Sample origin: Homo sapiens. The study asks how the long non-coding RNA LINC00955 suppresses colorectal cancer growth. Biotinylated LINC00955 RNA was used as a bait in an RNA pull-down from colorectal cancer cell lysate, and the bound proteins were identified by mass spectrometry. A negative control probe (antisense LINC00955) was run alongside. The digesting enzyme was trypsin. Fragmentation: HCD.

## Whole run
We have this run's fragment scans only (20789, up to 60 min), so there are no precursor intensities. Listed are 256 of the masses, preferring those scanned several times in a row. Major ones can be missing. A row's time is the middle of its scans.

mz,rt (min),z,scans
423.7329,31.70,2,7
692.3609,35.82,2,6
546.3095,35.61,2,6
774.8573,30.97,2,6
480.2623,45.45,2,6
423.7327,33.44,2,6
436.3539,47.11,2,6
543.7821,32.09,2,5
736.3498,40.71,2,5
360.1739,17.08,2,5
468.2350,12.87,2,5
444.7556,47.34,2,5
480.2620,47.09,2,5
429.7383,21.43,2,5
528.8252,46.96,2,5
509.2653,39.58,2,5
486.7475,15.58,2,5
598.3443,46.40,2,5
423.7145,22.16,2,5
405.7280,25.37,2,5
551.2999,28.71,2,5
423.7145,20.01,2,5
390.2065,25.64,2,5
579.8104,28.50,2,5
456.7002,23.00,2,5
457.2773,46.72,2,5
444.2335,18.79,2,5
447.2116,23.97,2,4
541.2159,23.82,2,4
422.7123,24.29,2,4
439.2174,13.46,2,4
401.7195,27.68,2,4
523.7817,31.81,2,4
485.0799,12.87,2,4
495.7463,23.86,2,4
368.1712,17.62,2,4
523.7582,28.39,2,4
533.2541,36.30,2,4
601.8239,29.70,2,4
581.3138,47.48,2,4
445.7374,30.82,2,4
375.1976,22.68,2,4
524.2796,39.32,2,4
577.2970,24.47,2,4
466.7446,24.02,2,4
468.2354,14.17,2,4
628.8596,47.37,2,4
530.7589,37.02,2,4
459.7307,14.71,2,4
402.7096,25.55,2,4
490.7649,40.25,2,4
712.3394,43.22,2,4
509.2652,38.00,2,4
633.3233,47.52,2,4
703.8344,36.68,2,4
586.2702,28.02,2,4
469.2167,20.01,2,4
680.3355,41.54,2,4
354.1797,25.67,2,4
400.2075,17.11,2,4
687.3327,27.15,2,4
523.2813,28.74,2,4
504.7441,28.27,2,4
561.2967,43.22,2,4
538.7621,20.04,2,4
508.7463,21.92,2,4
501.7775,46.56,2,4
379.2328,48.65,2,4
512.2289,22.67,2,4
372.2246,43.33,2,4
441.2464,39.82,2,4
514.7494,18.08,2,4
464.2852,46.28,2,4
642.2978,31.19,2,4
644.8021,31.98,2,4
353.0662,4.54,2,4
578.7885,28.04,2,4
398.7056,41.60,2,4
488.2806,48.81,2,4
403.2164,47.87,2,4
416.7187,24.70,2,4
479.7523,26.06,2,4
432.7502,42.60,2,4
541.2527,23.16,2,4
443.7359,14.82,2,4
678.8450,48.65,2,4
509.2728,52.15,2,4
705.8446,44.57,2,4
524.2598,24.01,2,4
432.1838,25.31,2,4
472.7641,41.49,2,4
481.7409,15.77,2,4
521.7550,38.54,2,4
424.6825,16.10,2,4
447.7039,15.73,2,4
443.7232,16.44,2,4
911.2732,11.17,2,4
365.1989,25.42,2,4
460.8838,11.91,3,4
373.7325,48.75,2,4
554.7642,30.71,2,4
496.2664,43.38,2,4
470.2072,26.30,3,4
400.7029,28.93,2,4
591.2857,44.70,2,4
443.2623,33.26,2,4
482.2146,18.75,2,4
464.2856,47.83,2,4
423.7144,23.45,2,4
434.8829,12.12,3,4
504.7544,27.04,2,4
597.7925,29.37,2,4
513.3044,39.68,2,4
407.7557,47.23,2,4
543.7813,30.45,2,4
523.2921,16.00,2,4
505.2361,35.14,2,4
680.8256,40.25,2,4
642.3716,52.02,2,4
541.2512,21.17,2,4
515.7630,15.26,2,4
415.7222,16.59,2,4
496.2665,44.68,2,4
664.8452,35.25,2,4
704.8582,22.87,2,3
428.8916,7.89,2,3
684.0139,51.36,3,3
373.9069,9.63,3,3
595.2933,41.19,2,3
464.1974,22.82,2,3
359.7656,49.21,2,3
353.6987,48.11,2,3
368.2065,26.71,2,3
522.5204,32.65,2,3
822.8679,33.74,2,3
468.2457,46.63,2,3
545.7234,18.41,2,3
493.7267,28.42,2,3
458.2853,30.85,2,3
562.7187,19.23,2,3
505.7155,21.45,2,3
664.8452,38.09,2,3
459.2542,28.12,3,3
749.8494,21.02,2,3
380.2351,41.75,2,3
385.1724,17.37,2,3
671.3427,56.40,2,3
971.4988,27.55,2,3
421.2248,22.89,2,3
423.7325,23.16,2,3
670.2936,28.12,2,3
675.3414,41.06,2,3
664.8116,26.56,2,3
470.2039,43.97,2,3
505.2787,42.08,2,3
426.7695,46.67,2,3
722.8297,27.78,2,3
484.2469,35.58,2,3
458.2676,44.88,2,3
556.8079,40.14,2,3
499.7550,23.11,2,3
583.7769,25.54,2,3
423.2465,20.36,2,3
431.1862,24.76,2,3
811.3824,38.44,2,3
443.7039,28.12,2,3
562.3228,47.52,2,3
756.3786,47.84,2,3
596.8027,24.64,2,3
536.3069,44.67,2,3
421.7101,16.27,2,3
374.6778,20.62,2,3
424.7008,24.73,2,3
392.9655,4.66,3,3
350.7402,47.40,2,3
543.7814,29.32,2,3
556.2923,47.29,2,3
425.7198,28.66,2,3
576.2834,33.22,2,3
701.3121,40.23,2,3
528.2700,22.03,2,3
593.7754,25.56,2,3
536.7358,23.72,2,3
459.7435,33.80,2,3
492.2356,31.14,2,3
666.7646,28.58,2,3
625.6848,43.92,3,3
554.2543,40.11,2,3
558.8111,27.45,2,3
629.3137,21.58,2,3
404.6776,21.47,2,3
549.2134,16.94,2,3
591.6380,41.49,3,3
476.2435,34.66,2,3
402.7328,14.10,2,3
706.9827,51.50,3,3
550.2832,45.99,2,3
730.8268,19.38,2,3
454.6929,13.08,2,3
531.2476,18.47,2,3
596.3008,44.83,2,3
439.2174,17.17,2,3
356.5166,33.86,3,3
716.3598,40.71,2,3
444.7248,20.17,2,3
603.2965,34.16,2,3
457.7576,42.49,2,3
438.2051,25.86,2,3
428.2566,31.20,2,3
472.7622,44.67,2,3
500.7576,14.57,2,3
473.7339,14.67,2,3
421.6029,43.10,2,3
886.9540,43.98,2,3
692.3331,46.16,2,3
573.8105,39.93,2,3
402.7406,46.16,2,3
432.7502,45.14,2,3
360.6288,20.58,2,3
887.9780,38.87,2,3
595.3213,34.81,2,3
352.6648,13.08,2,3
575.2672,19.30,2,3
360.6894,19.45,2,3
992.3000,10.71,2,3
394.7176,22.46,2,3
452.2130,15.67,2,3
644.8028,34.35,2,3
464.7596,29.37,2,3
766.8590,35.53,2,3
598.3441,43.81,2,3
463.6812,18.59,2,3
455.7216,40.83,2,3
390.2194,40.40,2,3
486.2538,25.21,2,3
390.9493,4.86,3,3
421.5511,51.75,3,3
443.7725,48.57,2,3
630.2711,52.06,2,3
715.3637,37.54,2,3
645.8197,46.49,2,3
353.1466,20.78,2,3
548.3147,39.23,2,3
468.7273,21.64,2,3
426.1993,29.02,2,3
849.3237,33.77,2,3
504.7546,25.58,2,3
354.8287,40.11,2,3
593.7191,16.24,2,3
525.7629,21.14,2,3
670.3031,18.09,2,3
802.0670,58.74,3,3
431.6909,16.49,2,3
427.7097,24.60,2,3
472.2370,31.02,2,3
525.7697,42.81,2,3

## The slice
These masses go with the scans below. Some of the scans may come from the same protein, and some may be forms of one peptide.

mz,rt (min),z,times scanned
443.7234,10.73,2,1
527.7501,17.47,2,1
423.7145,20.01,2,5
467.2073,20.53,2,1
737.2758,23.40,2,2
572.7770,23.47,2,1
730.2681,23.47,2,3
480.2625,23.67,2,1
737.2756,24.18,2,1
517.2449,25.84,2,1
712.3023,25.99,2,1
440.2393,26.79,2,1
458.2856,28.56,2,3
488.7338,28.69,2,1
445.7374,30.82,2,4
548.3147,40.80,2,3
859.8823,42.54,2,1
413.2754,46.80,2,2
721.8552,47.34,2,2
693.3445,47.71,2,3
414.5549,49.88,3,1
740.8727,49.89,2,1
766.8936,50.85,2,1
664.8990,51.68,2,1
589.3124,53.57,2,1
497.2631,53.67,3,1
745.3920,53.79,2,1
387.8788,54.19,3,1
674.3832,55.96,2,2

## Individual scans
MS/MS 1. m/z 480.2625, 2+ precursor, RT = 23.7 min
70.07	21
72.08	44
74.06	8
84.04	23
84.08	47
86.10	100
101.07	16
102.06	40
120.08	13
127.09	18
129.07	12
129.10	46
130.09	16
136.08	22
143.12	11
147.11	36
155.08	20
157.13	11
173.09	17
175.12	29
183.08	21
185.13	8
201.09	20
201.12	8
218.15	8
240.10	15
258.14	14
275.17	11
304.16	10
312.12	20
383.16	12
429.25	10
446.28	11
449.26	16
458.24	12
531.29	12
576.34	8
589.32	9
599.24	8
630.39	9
Candidate: EAEALK[Carbamyl]QK
Posterior probability: 90%
Close rivals: none
Assignments: 84.04: E-18 immonium; 84.08: K-17 immonium; 86.10: L/I immonium; 101.07: Q immonium; 102.06: a1; 129.10: y1-18; 130.09: y1-17; 147.11: y1; 157.13: AL-28 internal; 173.09: a2; 183.08: b2-18; 185.13: AL internal; 201.09: b2; 258.14: y2-17; 275.17: y2; 312.12: b3-18; 383.16: b4-18; 429.25: y3-17; 446.28: y3; 630.39: y5

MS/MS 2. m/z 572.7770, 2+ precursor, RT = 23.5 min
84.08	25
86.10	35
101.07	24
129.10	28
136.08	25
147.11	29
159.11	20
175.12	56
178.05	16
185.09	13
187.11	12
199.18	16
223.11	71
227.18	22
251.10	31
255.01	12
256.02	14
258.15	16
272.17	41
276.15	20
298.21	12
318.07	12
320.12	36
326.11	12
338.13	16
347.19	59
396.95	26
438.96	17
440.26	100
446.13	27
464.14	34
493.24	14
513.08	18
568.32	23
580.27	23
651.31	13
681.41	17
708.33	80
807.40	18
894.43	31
Candidate: C[Trioxidation]PSQLQPAPR
Posterior probability: 85%
Close rivals: none
Assignments: 86.10: L/I immonium; 101.07: Q immonium; 175.12: y1; 272.17: y2; 318.07: b3-18; 440.26: y4; 446.13: b4-18; 464.14: b4; 568.32: y5; 681.41: y6

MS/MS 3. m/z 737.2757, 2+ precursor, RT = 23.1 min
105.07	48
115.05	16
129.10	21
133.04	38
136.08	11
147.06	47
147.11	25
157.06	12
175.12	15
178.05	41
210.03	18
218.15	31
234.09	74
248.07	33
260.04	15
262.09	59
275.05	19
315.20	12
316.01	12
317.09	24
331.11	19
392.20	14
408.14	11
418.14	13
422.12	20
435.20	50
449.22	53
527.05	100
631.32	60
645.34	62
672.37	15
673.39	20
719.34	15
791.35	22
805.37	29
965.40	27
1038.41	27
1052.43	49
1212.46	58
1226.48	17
Candidate: SC[Propionamide]C[Carbamidomethyl]SC[Carbamidomethyl]C[Carbamidomethyl]PLGC[Carbamidomethyl]AK
Posterior probability: 75%
Close rivals: none
Assignments: 129.10: y1-18; 133.04: C(cam) immonium; 147.11: y1; 218.15: y2; 234.09: a2; 262.09: b2; 422.12: b3; 435.20: y4; 645.34: y6; 805.37: y7; 965.40: y8; 1052.43: y9; 1212.46: y10

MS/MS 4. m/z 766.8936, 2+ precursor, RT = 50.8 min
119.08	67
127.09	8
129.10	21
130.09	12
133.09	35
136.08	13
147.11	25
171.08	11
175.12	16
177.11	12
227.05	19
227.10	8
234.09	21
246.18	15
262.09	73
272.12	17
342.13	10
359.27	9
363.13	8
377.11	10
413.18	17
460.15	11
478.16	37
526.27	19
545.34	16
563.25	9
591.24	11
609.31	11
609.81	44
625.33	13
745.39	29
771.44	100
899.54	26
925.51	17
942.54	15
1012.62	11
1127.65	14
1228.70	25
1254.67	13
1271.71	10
Candidate: TC[Carbamidomethyl]TDIK[Carbamyl]PEWLVK
Posterior probability: 90%
Close rivals: none
Assignments: 129.10: y1-18; 130.09: y1-17; 147.11: y1; 227.10: PE internal; 234.09: a2; 246.18: y2; 262.09: b2; 359.27: y3; 363.13: b3; 377.11: C[Carbamidomethyl]TD internal; 413.18: PEW internal; 460.15: b4-18; 478.16: b4; 526.27: PEWL internal; 545.34: y4; 563.25: a5; 591.24: b5; 625.33: PEWLV internal; 771.44: y6; 925.51: y7-17; 942.54: y7; 1254.67: y10-17; 1271.71: y10

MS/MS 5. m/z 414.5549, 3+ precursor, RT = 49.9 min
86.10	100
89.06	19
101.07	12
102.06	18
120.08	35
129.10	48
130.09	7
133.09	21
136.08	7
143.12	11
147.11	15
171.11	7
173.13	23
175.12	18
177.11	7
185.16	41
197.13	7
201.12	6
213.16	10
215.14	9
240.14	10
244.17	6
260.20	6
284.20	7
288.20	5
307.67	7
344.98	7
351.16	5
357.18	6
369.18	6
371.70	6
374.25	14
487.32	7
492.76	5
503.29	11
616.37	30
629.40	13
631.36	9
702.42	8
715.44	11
Candidate: [Gln->pyro-Glu]-QKELEQEAKR
Posterior probability: 99%
Close rivals: none
Assignments: 86.10: L/I immonium; 101.07: Q immonium; 102.06: E immonium; 175.12: y1; 240.14: b2; 307.67: y5-17(2+); 351.16: b3-18; 369.18: b3; 371.70: y6-18(2+); 374.25: y3; 492.76: y8-18(2+); 503.29: y4; 631.36: y5

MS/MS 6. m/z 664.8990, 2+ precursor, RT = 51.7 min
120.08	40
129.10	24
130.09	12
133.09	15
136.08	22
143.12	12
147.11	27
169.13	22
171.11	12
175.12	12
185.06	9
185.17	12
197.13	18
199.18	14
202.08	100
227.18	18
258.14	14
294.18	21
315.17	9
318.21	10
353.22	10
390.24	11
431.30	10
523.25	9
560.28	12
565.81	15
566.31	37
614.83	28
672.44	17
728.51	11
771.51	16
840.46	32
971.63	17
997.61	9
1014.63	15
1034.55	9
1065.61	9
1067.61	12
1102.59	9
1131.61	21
Candidate: SNLGSVVLQLK[Carbamyl]K
Posterior probability: 90%
Close rivals: none
Assignments: 129.10: y1-18; 130.09: y1-17; 147.11: y1; 185.06: b2-17; 202.08: b2; 258.14: LGS internal; 315.17: b3; 318.21: y2; 431.30: y3; 672.44: y5; 771.51: y6; 997.61: y9-17; 1014.63: y9

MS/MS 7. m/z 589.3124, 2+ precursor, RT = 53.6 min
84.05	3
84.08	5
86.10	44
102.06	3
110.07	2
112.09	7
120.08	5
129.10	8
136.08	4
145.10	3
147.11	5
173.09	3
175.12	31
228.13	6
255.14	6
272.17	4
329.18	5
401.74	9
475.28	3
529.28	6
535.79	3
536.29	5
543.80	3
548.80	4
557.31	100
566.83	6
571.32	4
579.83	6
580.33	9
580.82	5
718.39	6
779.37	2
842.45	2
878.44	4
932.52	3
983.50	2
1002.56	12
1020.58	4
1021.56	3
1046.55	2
Candidate: IM[Oxidation]DRFNLPR
Posterior probability: 90%
Close rivals: none
Assignments: 86.10: L/I immonium; 112.09: R-17 immonium; 120.08: F immonium; 175.12: y1; 255.14: y2-17; 272.17: y2; 401.74: y6(2+); 557.31: p-64(2+); 842.45: b7-64

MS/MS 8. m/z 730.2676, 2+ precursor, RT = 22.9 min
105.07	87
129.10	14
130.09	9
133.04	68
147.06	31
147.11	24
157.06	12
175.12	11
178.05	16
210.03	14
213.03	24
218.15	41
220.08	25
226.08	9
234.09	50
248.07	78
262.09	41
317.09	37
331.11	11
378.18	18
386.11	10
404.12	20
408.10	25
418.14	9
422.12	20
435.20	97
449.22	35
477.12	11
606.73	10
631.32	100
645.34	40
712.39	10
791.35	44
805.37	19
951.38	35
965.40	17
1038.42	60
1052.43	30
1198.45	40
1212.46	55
Candidate: SC[Carbamidomethyl]C[Carbamidomethyl]SC[Carbamidomethyl]C[Carbamidomethyl]PLGC[Carbamidomethyl]AK
Posterior probability: 99%
Close rivals: none
Assignments: 129.10: y1-18; 130.09: y1-17; 133.04: C(cam) immonium; 147.11: y1; 218.15: y2; 220.08: a2; 248.07: b2; 378.18: y3; 408.10: b3; 435.20: y4; 477.12: b4-18; 606.73: y10(2+); 645.34: y6; 805.37: y7; 965.40: y8; 1052.43: y9; 1212.46: y10

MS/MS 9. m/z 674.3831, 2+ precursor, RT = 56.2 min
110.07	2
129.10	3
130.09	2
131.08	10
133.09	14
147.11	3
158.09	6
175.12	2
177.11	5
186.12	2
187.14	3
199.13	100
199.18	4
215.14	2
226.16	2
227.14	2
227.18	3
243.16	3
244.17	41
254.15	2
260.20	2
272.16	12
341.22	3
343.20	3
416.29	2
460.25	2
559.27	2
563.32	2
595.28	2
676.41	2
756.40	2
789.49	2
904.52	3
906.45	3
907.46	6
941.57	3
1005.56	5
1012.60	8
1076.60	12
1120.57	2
Candidate: [Carbamidomethyl]-TLATDILM[Oxidation]GVLK
Posterior probability: 65%
Close rivals: none
Assignments: 129.10: y1-18; 130.09: y1-17; 131.08: a1; 147.11: y1; 244.17: a2; 254.15: b2-18; 260.20: y2; 272.16: b2; 343.20: b3; 416.29: y4; 559.27: b5; 563.32: y5; 676.41: y6; 789.49: y7; 904.52: y8; 941.57: y9-64; 1005.56: y9; 1012.60: y10-64; 1076.60: y10

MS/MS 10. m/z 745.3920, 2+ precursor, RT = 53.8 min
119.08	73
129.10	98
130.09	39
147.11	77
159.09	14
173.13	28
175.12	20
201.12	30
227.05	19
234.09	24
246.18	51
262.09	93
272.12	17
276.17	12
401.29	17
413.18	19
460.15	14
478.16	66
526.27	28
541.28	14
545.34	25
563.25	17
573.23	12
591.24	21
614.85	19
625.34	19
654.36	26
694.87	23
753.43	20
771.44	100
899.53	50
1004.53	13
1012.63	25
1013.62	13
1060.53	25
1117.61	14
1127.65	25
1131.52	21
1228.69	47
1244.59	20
Compared with scan 4, this peptide measures about 43.00 Da lighter. Shared peaks include scan 4's b2, b4, b5, y1, y2, y4 and y6. Moved by the same mass: scan 4's y7 to 899.53, y10 to 1228.69.
Candidate: TC[Carbamidomethyl]TDIKPEWLVK
Posterior probability: 99%
Close rivals: none
Assignments: 129.10: y1-18; 130.09: y1-17; 147.11: y1; 159.09: W immonium; 234.09: a2; 246.18: y2; 262.09: b2; 413.18: PEW internal; 460.15: b4-18; 478.16: b4; 526.27: PEWL internal; 541.28: KPEW internal; 545.34: y4; 563.25: a5; 573.23: b5-18; 591.24: b5; 614.85: y10(2+); 625.34: PEWLV internal; 694.87: y11(2+); 753.43: y6-18; 771.44: y6; 899.53: y7; 1012.63: y8; 1127.65: y9; 1131.52: b9; 1228.69: y10

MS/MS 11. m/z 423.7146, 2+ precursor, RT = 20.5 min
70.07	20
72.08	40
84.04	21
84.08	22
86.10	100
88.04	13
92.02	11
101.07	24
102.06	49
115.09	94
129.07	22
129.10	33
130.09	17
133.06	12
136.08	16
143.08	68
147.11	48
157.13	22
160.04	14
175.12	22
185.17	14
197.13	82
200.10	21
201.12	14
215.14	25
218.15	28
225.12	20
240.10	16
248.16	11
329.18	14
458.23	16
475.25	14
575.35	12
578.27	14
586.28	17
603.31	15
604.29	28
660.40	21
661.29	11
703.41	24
Candidate: ELEQEAK
Posterior probability: 95%
Close rivals: none
Assignments: 84.04: E-18 immonium; 84.08: K-17 immonium; 86.10: L/I immonium; 101.07: Q immonium; 102.06: a1; 129.10: y1-18; 130.09: y1-17; 147.11: y1; 201.12: y2-17; 215.14: a2; 218.15: y2; 225.12: b2-18; 329.18: y3-18; 458.23: y4-17; 475.25: y4; 586.28: y5-18; 604.29: y5

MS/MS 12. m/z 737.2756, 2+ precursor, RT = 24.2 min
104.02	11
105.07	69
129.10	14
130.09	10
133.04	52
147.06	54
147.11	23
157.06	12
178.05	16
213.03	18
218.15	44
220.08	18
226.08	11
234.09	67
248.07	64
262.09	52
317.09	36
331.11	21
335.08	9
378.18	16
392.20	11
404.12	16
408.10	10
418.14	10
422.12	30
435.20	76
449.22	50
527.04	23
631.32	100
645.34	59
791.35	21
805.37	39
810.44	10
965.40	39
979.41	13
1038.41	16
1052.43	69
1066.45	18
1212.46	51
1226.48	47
Against scan 8, this peptide measures about 14.02 Da heavier. Shared peaks include scan 8's y1, y2, y3, y4, y6, y7, y8 and y9. Shifted by that mass: scan 8's b3 to 422.12, y10 to 1226.48.
Candidate: SC[Carbamidomethyl]C[Propionamide]SC[Carbamidomethyl]C[Carbamidomethyl]PLGC[Carbamidomethyl]AK
Posterior probability: 90%
Close rivals: none
Assignments: 129.10: y1-18; 130.09: y1-17; 133.04: C(cam) immonium; 147.11: y1; 218.15: y2; 220.08: a2; 234.09: C[Propionamide]S-28 internal; 248.07: b2; 262.09: C[Propionamide]S internal; 335.08: C[Carbamidomethyl]C[Propionamide] internal; 378.18: y3; 408.10: SC[Carbamidomethyl]C[Carbamidomethyl] internal; 422.12: b3; 435.20: y4; 645.34: y6; 805.37: y7; 965.40: y8; 1052.43: y9; 1226.48: y10

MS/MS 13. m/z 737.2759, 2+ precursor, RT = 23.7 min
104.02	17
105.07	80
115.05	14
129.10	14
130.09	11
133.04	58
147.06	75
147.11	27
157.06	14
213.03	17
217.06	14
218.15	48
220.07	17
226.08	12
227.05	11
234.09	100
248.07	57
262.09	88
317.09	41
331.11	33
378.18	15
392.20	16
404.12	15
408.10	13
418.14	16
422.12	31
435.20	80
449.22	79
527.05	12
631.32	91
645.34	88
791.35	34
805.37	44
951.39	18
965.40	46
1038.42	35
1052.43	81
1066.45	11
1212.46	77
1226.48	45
The same precursor as scan 12. A modification may sit on another residue here, which would move the fragments between the two sites. Shared peaks include scan 12's y1, y2, y3, y4, y6, y7, y8 and y9.
Candidate: SC[Propionamide]C[Carbamidomethyl]SC[Carbamidomethyl]C[Carbamidomethyl]PLGC[Carbamidomethyl]AK
Posterior probability: 75%
Close rivals: none
Assignments: 129.10: y1-18; 130.09: y1-17; 133.04: C(cam) immonium; 147.11: y1; 218.15: y2; 220.07: C[Carbamidomethyl]S-28 internal; 234.09: a2; 248.07: C[Carbamidomethyl]S internal; 262.09: b2; 378.18: y3; 408.10: C[Carbamidomethyl]SC[Carbamidomethyl] internal; 422.12: b3; 435.20: y4; 645.34: y6; 805.37: y7; 965.40: y8; 1052.43: y9; 1212.46: y10

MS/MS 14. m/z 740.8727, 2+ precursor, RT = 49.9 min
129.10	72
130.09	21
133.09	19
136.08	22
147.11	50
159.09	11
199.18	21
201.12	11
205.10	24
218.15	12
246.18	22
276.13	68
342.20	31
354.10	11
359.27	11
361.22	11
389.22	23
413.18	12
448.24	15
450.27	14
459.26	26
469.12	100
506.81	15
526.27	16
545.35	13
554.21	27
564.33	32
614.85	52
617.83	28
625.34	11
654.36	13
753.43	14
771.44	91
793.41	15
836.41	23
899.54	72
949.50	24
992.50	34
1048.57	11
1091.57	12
Against scan 10, this peptide measures about 9.04 Da lighter. Recurring here: scan 10's y1, y2, y4, y6, y7 and y10(2+). Shifted by that mass: scan 10's b4 to 469.12.
Candidate: TC[Trioxidation]TDIKPEWLVK
Posterior probability: 90%
Close rivals: none
Assignments: 129.10: y1-18; 130.09: y1-17; 147.11: y1; 159.09: W immonium; 246.18: y2; 354.10: b3; 359.27: y3; 413.18: PEW internal; 450.27: y7(2+); 469.12: b4; 506.81: y8(2+); 526.27: PEWL internal; 545.35: y4; 564.33: y9(2+); 614.85: y10(2+); 625.34: PEWLV internal; 753.43: y6-18; 771.44: y6; 899.54: y7

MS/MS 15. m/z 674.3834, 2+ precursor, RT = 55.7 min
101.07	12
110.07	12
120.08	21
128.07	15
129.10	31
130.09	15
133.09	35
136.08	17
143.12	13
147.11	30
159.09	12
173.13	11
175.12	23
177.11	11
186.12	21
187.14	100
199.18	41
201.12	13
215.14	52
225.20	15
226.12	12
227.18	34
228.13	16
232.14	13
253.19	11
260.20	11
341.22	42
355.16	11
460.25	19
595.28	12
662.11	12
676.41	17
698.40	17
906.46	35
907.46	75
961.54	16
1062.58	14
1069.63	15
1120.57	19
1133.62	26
Candidate: TLATD[Carbamidomethyl]ILM[Oxidation]GVLK
Posterior probability: 75%
Close rivals: none
Assignments: 129.10: y1-18; 130.09: y1-17; 147.11: y1; 187.14: a2; 215.14: b2; 260.20: y2; 676.41: y6; 961.54: y8; 1062.58: y9; 1069.63: y10-64; 1133.62: y10

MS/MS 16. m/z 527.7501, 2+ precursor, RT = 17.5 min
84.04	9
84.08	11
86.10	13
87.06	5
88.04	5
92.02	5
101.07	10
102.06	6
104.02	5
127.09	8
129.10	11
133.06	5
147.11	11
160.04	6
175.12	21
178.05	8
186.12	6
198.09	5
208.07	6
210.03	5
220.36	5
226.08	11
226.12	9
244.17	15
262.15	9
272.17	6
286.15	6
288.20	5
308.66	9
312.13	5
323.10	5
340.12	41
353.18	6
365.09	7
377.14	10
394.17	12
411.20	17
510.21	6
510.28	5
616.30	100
Candidate: [Gln->pyro-Glu]-QNNVPQESR
Posterior probability: 99%
Close rivals: none
Assignments: 84.04: a1; 87.06: N immonium; 101.07: Q immonium; 102.06: E immonium; 175.12: y1; 198.09: a2; 208.07: b2-18; 226.08: b2; 226.12: PQ internal; 262.15: y2; 308.66: y5(2+); 312.13: a3; 323.10: b3-17; 340.12: b3; 616.30: y5

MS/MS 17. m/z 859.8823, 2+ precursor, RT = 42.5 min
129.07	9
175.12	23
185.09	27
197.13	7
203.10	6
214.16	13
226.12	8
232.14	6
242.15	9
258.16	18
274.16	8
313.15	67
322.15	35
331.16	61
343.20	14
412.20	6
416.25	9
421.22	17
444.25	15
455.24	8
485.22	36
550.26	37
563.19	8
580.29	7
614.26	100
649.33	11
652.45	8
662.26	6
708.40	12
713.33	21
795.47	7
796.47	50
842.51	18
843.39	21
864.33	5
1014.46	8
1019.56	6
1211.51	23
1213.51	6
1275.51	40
Candidate: TTQIPQWC[Trioxidation]VEYM[Oxidation]R
Posterior probability: 90%
Close rivals: none
Assignments: 175.12: y1; 185.09: b2-18; 203.10: b2; 214.16: QI-28 internal; 226.12: PQ internal; 242.15: QI internal; 258.16: y2-64; 313.15: b3-18; 322.15: y2; 331.16: b3; 343.20: TQI internal; 412.20: PQW internal; 416.25: a4; 421.22: y3-64; 444.25: b4; 485.22: y3; 550.26: y4-64; 563.19: PQWC[Trioxidation] internal; 614.26: y4; 649.33: y5-64; 662.26: PQWC[Trioxidation]V internal; 713.33: y5; 864.33: y6; 1211.51: y9-64; 1275.51: y9

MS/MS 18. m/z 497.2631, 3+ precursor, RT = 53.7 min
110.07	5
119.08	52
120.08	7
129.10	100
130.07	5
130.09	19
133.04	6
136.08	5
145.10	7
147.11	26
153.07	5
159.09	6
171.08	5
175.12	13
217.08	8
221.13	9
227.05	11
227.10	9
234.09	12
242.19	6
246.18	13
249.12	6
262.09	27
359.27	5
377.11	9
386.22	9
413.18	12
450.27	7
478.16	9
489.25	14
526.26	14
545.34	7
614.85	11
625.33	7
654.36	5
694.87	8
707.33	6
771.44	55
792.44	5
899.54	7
The same neutral mass as scan 10, in a different charge state and at about the same time. The peaks in common include that scan's b4, y1, y2, y4, y6, y7, y10(2+) and y11(2+).
Candidate: TC[Carbamidomethyl]TDIKPEWLVK
Posterior probability: 99%
Close rivals: none
Assignments: 129.10: y1-18; 130.09: y1-17; 133.04: C(cam) immonium; 147.11: y1; 159.09: W immonium; 217.08: TD internal; 227.10: PE internal; 234.09: a2; 242.19: IK internal; 246.18: y2; 262.09: b2; 359.27: y3; 377.11: C[Carbamidomethyl]TD internal; 386.22: y6(2+); 413.18: PEW internal; 450.27: y7(2+); 478.16: b4; 526.26: PEWL internal; 545.34: y4; 614.85: y10(2+); 625.33: PEWLV internal; 694.87: y11(2+); 771.44: y6; 899.54: y7

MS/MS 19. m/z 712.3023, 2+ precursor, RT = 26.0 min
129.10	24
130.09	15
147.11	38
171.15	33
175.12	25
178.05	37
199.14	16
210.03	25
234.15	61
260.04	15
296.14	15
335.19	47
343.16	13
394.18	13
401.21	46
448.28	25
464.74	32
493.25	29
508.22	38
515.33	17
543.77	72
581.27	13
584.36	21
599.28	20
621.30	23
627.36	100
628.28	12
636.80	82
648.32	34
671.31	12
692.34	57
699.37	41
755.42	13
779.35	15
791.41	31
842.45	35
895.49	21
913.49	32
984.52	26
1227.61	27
Candidate: C[Trioxidation]GETGHVAINC[Carbamidomethyl]SK
Posterior probability: 90%
Close rivals: none
Assignments: 129.10: y1-18; 130.09: y1-17; 147.11: y1; 234.15: y2; 296.14: TGH internal; 394.18: y3; 464.74: y8(2+); 493.25: y9(2+); 508.22: y4; 543.77: y10(2+); 621.30: y5; 628.28: y12-17(2+); 636.80: y12(2+); 692.34: y6; 791.41: y7

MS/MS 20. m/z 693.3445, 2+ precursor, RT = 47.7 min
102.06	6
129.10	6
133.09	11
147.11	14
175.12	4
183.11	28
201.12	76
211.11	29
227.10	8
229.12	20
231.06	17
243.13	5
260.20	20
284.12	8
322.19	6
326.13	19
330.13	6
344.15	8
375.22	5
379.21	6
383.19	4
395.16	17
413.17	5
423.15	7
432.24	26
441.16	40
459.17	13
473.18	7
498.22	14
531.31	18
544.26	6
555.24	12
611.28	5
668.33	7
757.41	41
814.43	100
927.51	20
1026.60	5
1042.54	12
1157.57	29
Candidate: EVDDLGPEVGDIK
Posterior probability: 99%
Close rivals: none
Assignments: 102.06: a1; 129.10: y1-18; 147.11: y1; 201.12: a2; 211.11: b2-18; 227.10: PE internal; 229.12: b2; 231.06: DD internal; 260.20: y2; 284.12: GPE internal; 326.13: b3-18; 330.13: VDD internal; 344.15: b3; 375.22: y3; 379.21: y7(2+); 383.19: DLGP internal; 432.24: y4; 441.16: b4-18; 459.17: b4; 498.22: PEVGD internal; 531.31: y5; 757.41: y7; 814.43: y8; 927.51: y9; 1042.54: y10; 1157.57: y11

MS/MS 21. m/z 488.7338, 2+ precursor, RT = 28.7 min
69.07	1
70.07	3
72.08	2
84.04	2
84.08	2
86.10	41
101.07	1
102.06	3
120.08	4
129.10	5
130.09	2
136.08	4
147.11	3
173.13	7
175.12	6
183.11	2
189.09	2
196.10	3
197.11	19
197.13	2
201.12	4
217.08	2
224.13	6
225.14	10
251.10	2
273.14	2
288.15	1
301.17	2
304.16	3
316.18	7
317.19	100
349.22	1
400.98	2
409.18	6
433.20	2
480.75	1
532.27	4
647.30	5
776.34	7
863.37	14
Candidate: ISEDVEER
Posterior probability: 99%
Close rivals: none
Assignments: 72.08: V immonium; 84.04: E-18 immonium; 86.10: L/I immonium; 102.06: E immonium; 173.13: a2; 175.12: y1; 183.11: b2-18; 201.12: b2; 304.16: y2; 433.20: y3; 532.27: y4; 647.30: y5; 776.34: y6; 863.37: y7

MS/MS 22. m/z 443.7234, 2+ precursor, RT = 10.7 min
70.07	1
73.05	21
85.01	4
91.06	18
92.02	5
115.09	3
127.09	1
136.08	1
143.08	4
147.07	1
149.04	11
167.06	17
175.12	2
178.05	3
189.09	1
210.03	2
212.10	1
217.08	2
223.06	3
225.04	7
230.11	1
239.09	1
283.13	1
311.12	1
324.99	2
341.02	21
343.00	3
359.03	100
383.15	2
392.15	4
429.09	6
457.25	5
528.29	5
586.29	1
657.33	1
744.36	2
Candidate: AASEAGGPAR
Posterior probability: 90%
Close rivals: none
Assignments: 70.07: P immonium; 115.09: a2; 143.08: b2; 175.12: y1; 212.10: b3-18; 230.11: b3; 457.25: y5; 528.29: y6; 657.33: y7; 744.36: y8

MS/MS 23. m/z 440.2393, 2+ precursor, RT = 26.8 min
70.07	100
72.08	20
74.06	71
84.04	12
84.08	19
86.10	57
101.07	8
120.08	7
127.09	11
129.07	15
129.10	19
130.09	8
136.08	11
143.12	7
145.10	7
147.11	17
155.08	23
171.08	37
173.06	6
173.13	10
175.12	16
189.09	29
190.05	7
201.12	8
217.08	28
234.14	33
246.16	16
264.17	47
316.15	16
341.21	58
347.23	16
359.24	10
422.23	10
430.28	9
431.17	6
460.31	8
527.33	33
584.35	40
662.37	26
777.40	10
Candidate: [Gln->pyro-Glu]-QSPGPALAR
Posterior probability: 99%
Close rivals: none
Assignments: 70.07: P immonium; 84.04: a1; 86.10: L/I immonium; 101.07: Q immonium; 127.09: PG-28 internal; 155.08: PG internal; 171.08: a2; 175.12: y1; 246.16: y2; 264.17: y5(2+); 341.21: y7(2+); 359.24: y3; 430.28: y4; 527.33: y5; 584.35: y6
Probably mixed in: TDSDIISK, charge 2, m/z 439.73; its peaks: 147.11: y1; 217.08: b2; 234.14: y2; 347.23: y3; 460.31: y4; 662.37: y6; 777.40: y7

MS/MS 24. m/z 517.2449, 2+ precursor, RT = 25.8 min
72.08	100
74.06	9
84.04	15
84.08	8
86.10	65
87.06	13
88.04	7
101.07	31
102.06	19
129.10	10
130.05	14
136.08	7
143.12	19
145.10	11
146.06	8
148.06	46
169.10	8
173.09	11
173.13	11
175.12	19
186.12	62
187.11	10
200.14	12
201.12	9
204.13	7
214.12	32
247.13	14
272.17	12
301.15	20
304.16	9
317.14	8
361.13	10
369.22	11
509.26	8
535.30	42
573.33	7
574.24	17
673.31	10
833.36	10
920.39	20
Candidate: ISED[Carbamidomethyl]VEER
Posterior probability: 20%
Close rivals: ISE[Carbamidomethyl]DVEER - 20%; ISEDVE[Carbamidomethyl]ER - 15%
The peaks do not settle the modification site.
Assignments (first sequence): 72.08: V immonium; 84.04: E-18 immonium; 86.10: L/I immonium; 102.06: E immonium; 173.13: a2; 175.12: y1; 201.12: b2; 304.16: y2; 833.36: y6; 920.39: y7

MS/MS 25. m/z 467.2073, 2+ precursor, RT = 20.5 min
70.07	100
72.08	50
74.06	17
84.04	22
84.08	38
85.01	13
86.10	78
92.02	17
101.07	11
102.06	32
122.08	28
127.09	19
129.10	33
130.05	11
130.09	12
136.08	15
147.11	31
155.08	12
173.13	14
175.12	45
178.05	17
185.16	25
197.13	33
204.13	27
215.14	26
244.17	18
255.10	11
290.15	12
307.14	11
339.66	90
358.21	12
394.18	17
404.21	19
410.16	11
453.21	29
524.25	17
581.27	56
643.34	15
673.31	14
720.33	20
Candidate: [Gln->pyro-Glu]-QGSPGAYDR
Posterior probability: 99%
Close rivals: none
Assignments: 70.07: P immonium; 84.04: a1; 101.07: Q immonium; 136.08: Y immonium; 175.12: y1; 290.15: y2; 339.66: y6(2+); 410.16: b5; 453.21: y3; 524.25: y4; 581.27: y5

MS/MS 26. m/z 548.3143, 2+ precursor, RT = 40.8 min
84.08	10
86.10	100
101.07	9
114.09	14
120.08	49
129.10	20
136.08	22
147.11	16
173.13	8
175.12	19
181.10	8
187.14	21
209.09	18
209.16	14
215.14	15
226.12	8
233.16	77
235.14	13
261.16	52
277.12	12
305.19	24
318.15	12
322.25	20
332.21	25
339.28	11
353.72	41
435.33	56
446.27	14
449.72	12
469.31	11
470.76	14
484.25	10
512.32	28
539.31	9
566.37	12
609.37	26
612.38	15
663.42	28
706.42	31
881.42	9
Candidate: IFEPPPPK[Carbamyl]K
Posterior probability: 90%
Close rivals: none
Assignments: 84.08: K-17 immonium; 86.10: L/I immonium; 120.08: F immonium; 129.10: y1-18; 147.11: y1; 233.16: a2; 261.16: b2; 277.12: FE internal; 305.19: y5(2+); 353.72: y6(2+); 512.32: y4; 539.31: p-18(2+); 609.37: y5; 706.42: y6

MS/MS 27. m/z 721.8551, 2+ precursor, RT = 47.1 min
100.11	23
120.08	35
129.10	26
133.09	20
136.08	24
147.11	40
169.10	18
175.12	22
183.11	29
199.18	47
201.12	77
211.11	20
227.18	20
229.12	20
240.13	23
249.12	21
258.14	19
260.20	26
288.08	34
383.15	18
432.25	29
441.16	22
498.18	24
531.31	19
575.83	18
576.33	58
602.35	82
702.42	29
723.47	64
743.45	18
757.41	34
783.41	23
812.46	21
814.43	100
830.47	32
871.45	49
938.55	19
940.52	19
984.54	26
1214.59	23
Compared with scan 20, this peptide measures about 57.02 Da heavier. The peaks in common include that scan's b2, y1, y2, y4 and y5. Shifted by that mass: that scan's y7 to 814.43, y8 to 871.45, y9 to 984.54, y11 to 1214.59.
Candidate: EVDDLGPE[Carbamidomethyl]VGDIK
Posterior probability: 65%
Close rivals: none
Assignments: 129.10: y1-18; 147.11: y1; 201.12: a2; 211.11: b2-18; 229.12: b2; 260.20: y2; 432.25: y4; 441.16: b4-18; 531.31: y5; 814.43: y7; 871.45: y8; 984.54: y9; 1214.59: y11

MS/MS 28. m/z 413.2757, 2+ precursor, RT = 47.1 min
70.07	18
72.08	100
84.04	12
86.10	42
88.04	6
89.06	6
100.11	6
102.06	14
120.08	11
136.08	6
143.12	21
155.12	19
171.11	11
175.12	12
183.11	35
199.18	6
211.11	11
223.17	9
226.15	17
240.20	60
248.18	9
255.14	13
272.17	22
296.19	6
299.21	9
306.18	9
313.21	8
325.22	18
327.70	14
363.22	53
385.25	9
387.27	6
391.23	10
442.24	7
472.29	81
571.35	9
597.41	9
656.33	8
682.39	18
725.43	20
Candidate: no confident match

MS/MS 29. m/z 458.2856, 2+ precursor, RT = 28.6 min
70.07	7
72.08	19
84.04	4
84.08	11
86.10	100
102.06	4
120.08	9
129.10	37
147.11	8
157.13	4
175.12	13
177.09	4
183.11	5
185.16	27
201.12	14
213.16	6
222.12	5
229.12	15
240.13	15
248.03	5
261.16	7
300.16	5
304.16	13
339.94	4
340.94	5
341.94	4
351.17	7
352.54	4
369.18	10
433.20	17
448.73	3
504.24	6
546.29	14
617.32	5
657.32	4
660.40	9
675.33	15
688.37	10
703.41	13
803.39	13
Candidate: none found

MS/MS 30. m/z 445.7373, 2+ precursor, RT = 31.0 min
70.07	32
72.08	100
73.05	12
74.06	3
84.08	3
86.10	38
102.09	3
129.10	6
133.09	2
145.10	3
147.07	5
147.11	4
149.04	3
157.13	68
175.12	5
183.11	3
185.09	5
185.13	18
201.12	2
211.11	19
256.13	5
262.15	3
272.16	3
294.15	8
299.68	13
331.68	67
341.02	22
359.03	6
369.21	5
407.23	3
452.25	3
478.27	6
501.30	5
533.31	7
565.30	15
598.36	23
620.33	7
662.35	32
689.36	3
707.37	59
Candidate: [Acetyl]-SVPSALM[Oxidation]K
Posterior probability: 99%
Close rivals: none
Assignments: 70.07: P immonium; 72.08: V immonium; 84.08: K-17 immonium; 86.10: L/I immonium; 129.10: y1-18; 147.11: y1; 157.13: AL-28 internal; 185.09: PS internal; 185.13: AL internal; 201.12: a2; 211.11: b2-18; 256.13: PSA internal; 272.16: SAL internal; 294.15: y2; 299.68: y6-64(2+); 331.68: y6(2+); 369.21: PSAL internal; 407.23: y3; 478.27: y4; 501.30: y5-64; 565.30: y5; 598.36: y6-64; 662.35: y6

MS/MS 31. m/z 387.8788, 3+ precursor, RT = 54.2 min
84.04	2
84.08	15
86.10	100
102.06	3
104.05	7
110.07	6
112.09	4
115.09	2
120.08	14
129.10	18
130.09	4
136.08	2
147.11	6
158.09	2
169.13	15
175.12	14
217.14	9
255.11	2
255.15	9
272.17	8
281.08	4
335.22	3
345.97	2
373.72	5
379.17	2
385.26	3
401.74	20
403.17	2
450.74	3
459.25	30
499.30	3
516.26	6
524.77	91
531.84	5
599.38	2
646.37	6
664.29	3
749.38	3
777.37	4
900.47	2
Compared with scan 7, the neutral mass is about 16.00 Da lighter. Recurring here: that scan's y1, y2 and y6(2+).
Candidate: IMDRFNLPR
Posterior probability: 99%
Close rivals: none
Assignments: 86.10: L/I immonium; 104.05: M immonium; 112.09: R-17 immonium; 120.08: F immonium; 158.09: y1-17; 175.12: y1; 217.14: a2; 255.15: y2-17; 272.17: y2; 385.26: y3; 401.74: y6(2+); 403.17: MDR internal; 450.74: y7-17(2+); 459.25: y7(2+); 499.30: y4; 516.26: b4; 524.77: y8(2+); 646.37: y5; 749.38: a6; 777.37: b6; 900.47: y7-17

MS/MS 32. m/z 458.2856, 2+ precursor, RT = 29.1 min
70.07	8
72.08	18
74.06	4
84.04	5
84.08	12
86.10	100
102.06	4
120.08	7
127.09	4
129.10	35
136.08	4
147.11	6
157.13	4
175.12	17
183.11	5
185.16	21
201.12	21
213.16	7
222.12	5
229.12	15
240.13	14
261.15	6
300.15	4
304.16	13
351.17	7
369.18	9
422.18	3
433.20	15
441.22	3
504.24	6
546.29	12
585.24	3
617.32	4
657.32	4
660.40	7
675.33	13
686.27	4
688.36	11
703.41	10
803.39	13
Candidate: no reliable match

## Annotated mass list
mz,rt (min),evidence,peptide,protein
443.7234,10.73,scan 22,AASEAGGPAR,IRS1
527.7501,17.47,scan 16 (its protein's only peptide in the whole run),[Gln->pyro-Glu]-QNNVPQESR,MED23 (rests on one peptide)
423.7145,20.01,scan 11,ELEQEAK,MFAP1 (or a close relative)
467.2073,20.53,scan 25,[Gln->pyro-Glu]-QGSPGAYDR,WWP2
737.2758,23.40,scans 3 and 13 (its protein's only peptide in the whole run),SC[Propionamide]C[Carbamidomethyl]SC[Carbamidomethyl]C[Carbamidomethyl]PLGC[Carbamidomethyl]AK (uncertain),"MT1H (or a close relative), if the peptide is right (rests on one peptide)"
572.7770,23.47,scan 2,C[Trioxidation]PSQLQPAPR,IRS1
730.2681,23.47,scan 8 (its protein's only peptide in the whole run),SC[Carbamidomethyl]C[Carbamidomethyl]SC[Carbamidomethyl]C[Carbamidomethyl]PLGC[Carbamidomethyl]AK,MT1H (or a close relative) (rests on one peptide)
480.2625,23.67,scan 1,EAEALK[Carbamyl]QK,MFAP1
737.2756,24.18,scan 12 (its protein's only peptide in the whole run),SC[Carbamidomethyl]C[Propionamide]SC[Carbamidomethyl]C[Carbamidomethyl]PLGC[Carbamidomethyl]AK,MT1H (or a close relative) (rests on one peptide)
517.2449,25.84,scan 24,ISED[Carbamidomethyl]VEER (only a guess),"MFAP1, if the peptide is right"
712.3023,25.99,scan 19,C[Trioxidation]GETGHVAINC[Carbamidomethyl]SK,CNBP
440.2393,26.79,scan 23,[Gln->pyro-Glu]-QSPGPALAR,FOXK1
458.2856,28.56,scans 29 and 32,not assigned,-
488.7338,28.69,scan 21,ISEDVEER,MFAP1
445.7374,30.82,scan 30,[Acetyl]-SVPSALM[Oxidation]K,MFAP1
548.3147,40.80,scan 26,IFEPPPPK[Carbamyl]K,DHX15
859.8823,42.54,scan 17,TTQIPQWC[Trioxidation]VEYM[Oxidation]R,DHX15
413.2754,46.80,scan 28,not assigned,-
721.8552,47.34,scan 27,EVDDLGPE[Carbamidomethyl]VGDIK (uncertain),"DHX15, if the peptide is right"
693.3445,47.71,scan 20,EVDDLGPEVGDIK,DHX15
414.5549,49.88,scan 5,[Gln->pyro-Glu]-QKELEQEAKR,MFAP1
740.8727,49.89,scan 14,TC[Trioxidation]TDIKPEWLVK,DHX15
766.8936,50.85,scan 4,TC[Carbamidomethyl]TDIK[Carbamyl]PEWLVK,DHX15
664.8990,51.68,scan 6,SNLGSVVLQLK[Carbamyl]K,DHX15
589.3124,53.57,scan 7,IM[Oxidation]DRFNLPR,DHX15
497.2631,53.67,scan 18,TC[Carbamidomethyl]TDIKPEWLVK,DHX15
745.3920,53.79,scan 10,TC[Carbamidomethyl]TDIKPEWLVK,DHX15
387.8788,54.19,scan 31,IMDRFNLPR,DHX15
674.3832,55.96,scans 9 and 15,TLATD[Carbamidomethyl]ILM[Oxidation]GVLK (uncertain),"DHX15, if the peptide is right"

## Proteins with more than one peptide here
- Scans 1, 5, 11, 21 and 30: 5 peptides of Microfibrillar-associated protein 1 (MFAP1, P55081). These scans cover residues 2-9, 93-100 and 216-231 of its 439 residues. 1 of the peptides could also come from a close relative. Scan 24 may belong here too.
- Scans 2 and 22: 2 peptides of Insulin receptor substrate 1 (IRS1, P35568). These scans cover residues 34-43 and 923-932 of its 1242 residues.
- Scans 4, 6, 7, 10, 14, 17, 18, 20, 26 and 31: 6 peptides of ATP-dependent RNA helicase DHX15 (DHX15, O43143). These scans cover residues 167-179, 372-384, 400-408, 505-516, 667-675 and 749-760 of its 795 residues. Scans 9, 15 and 27 may belong here too.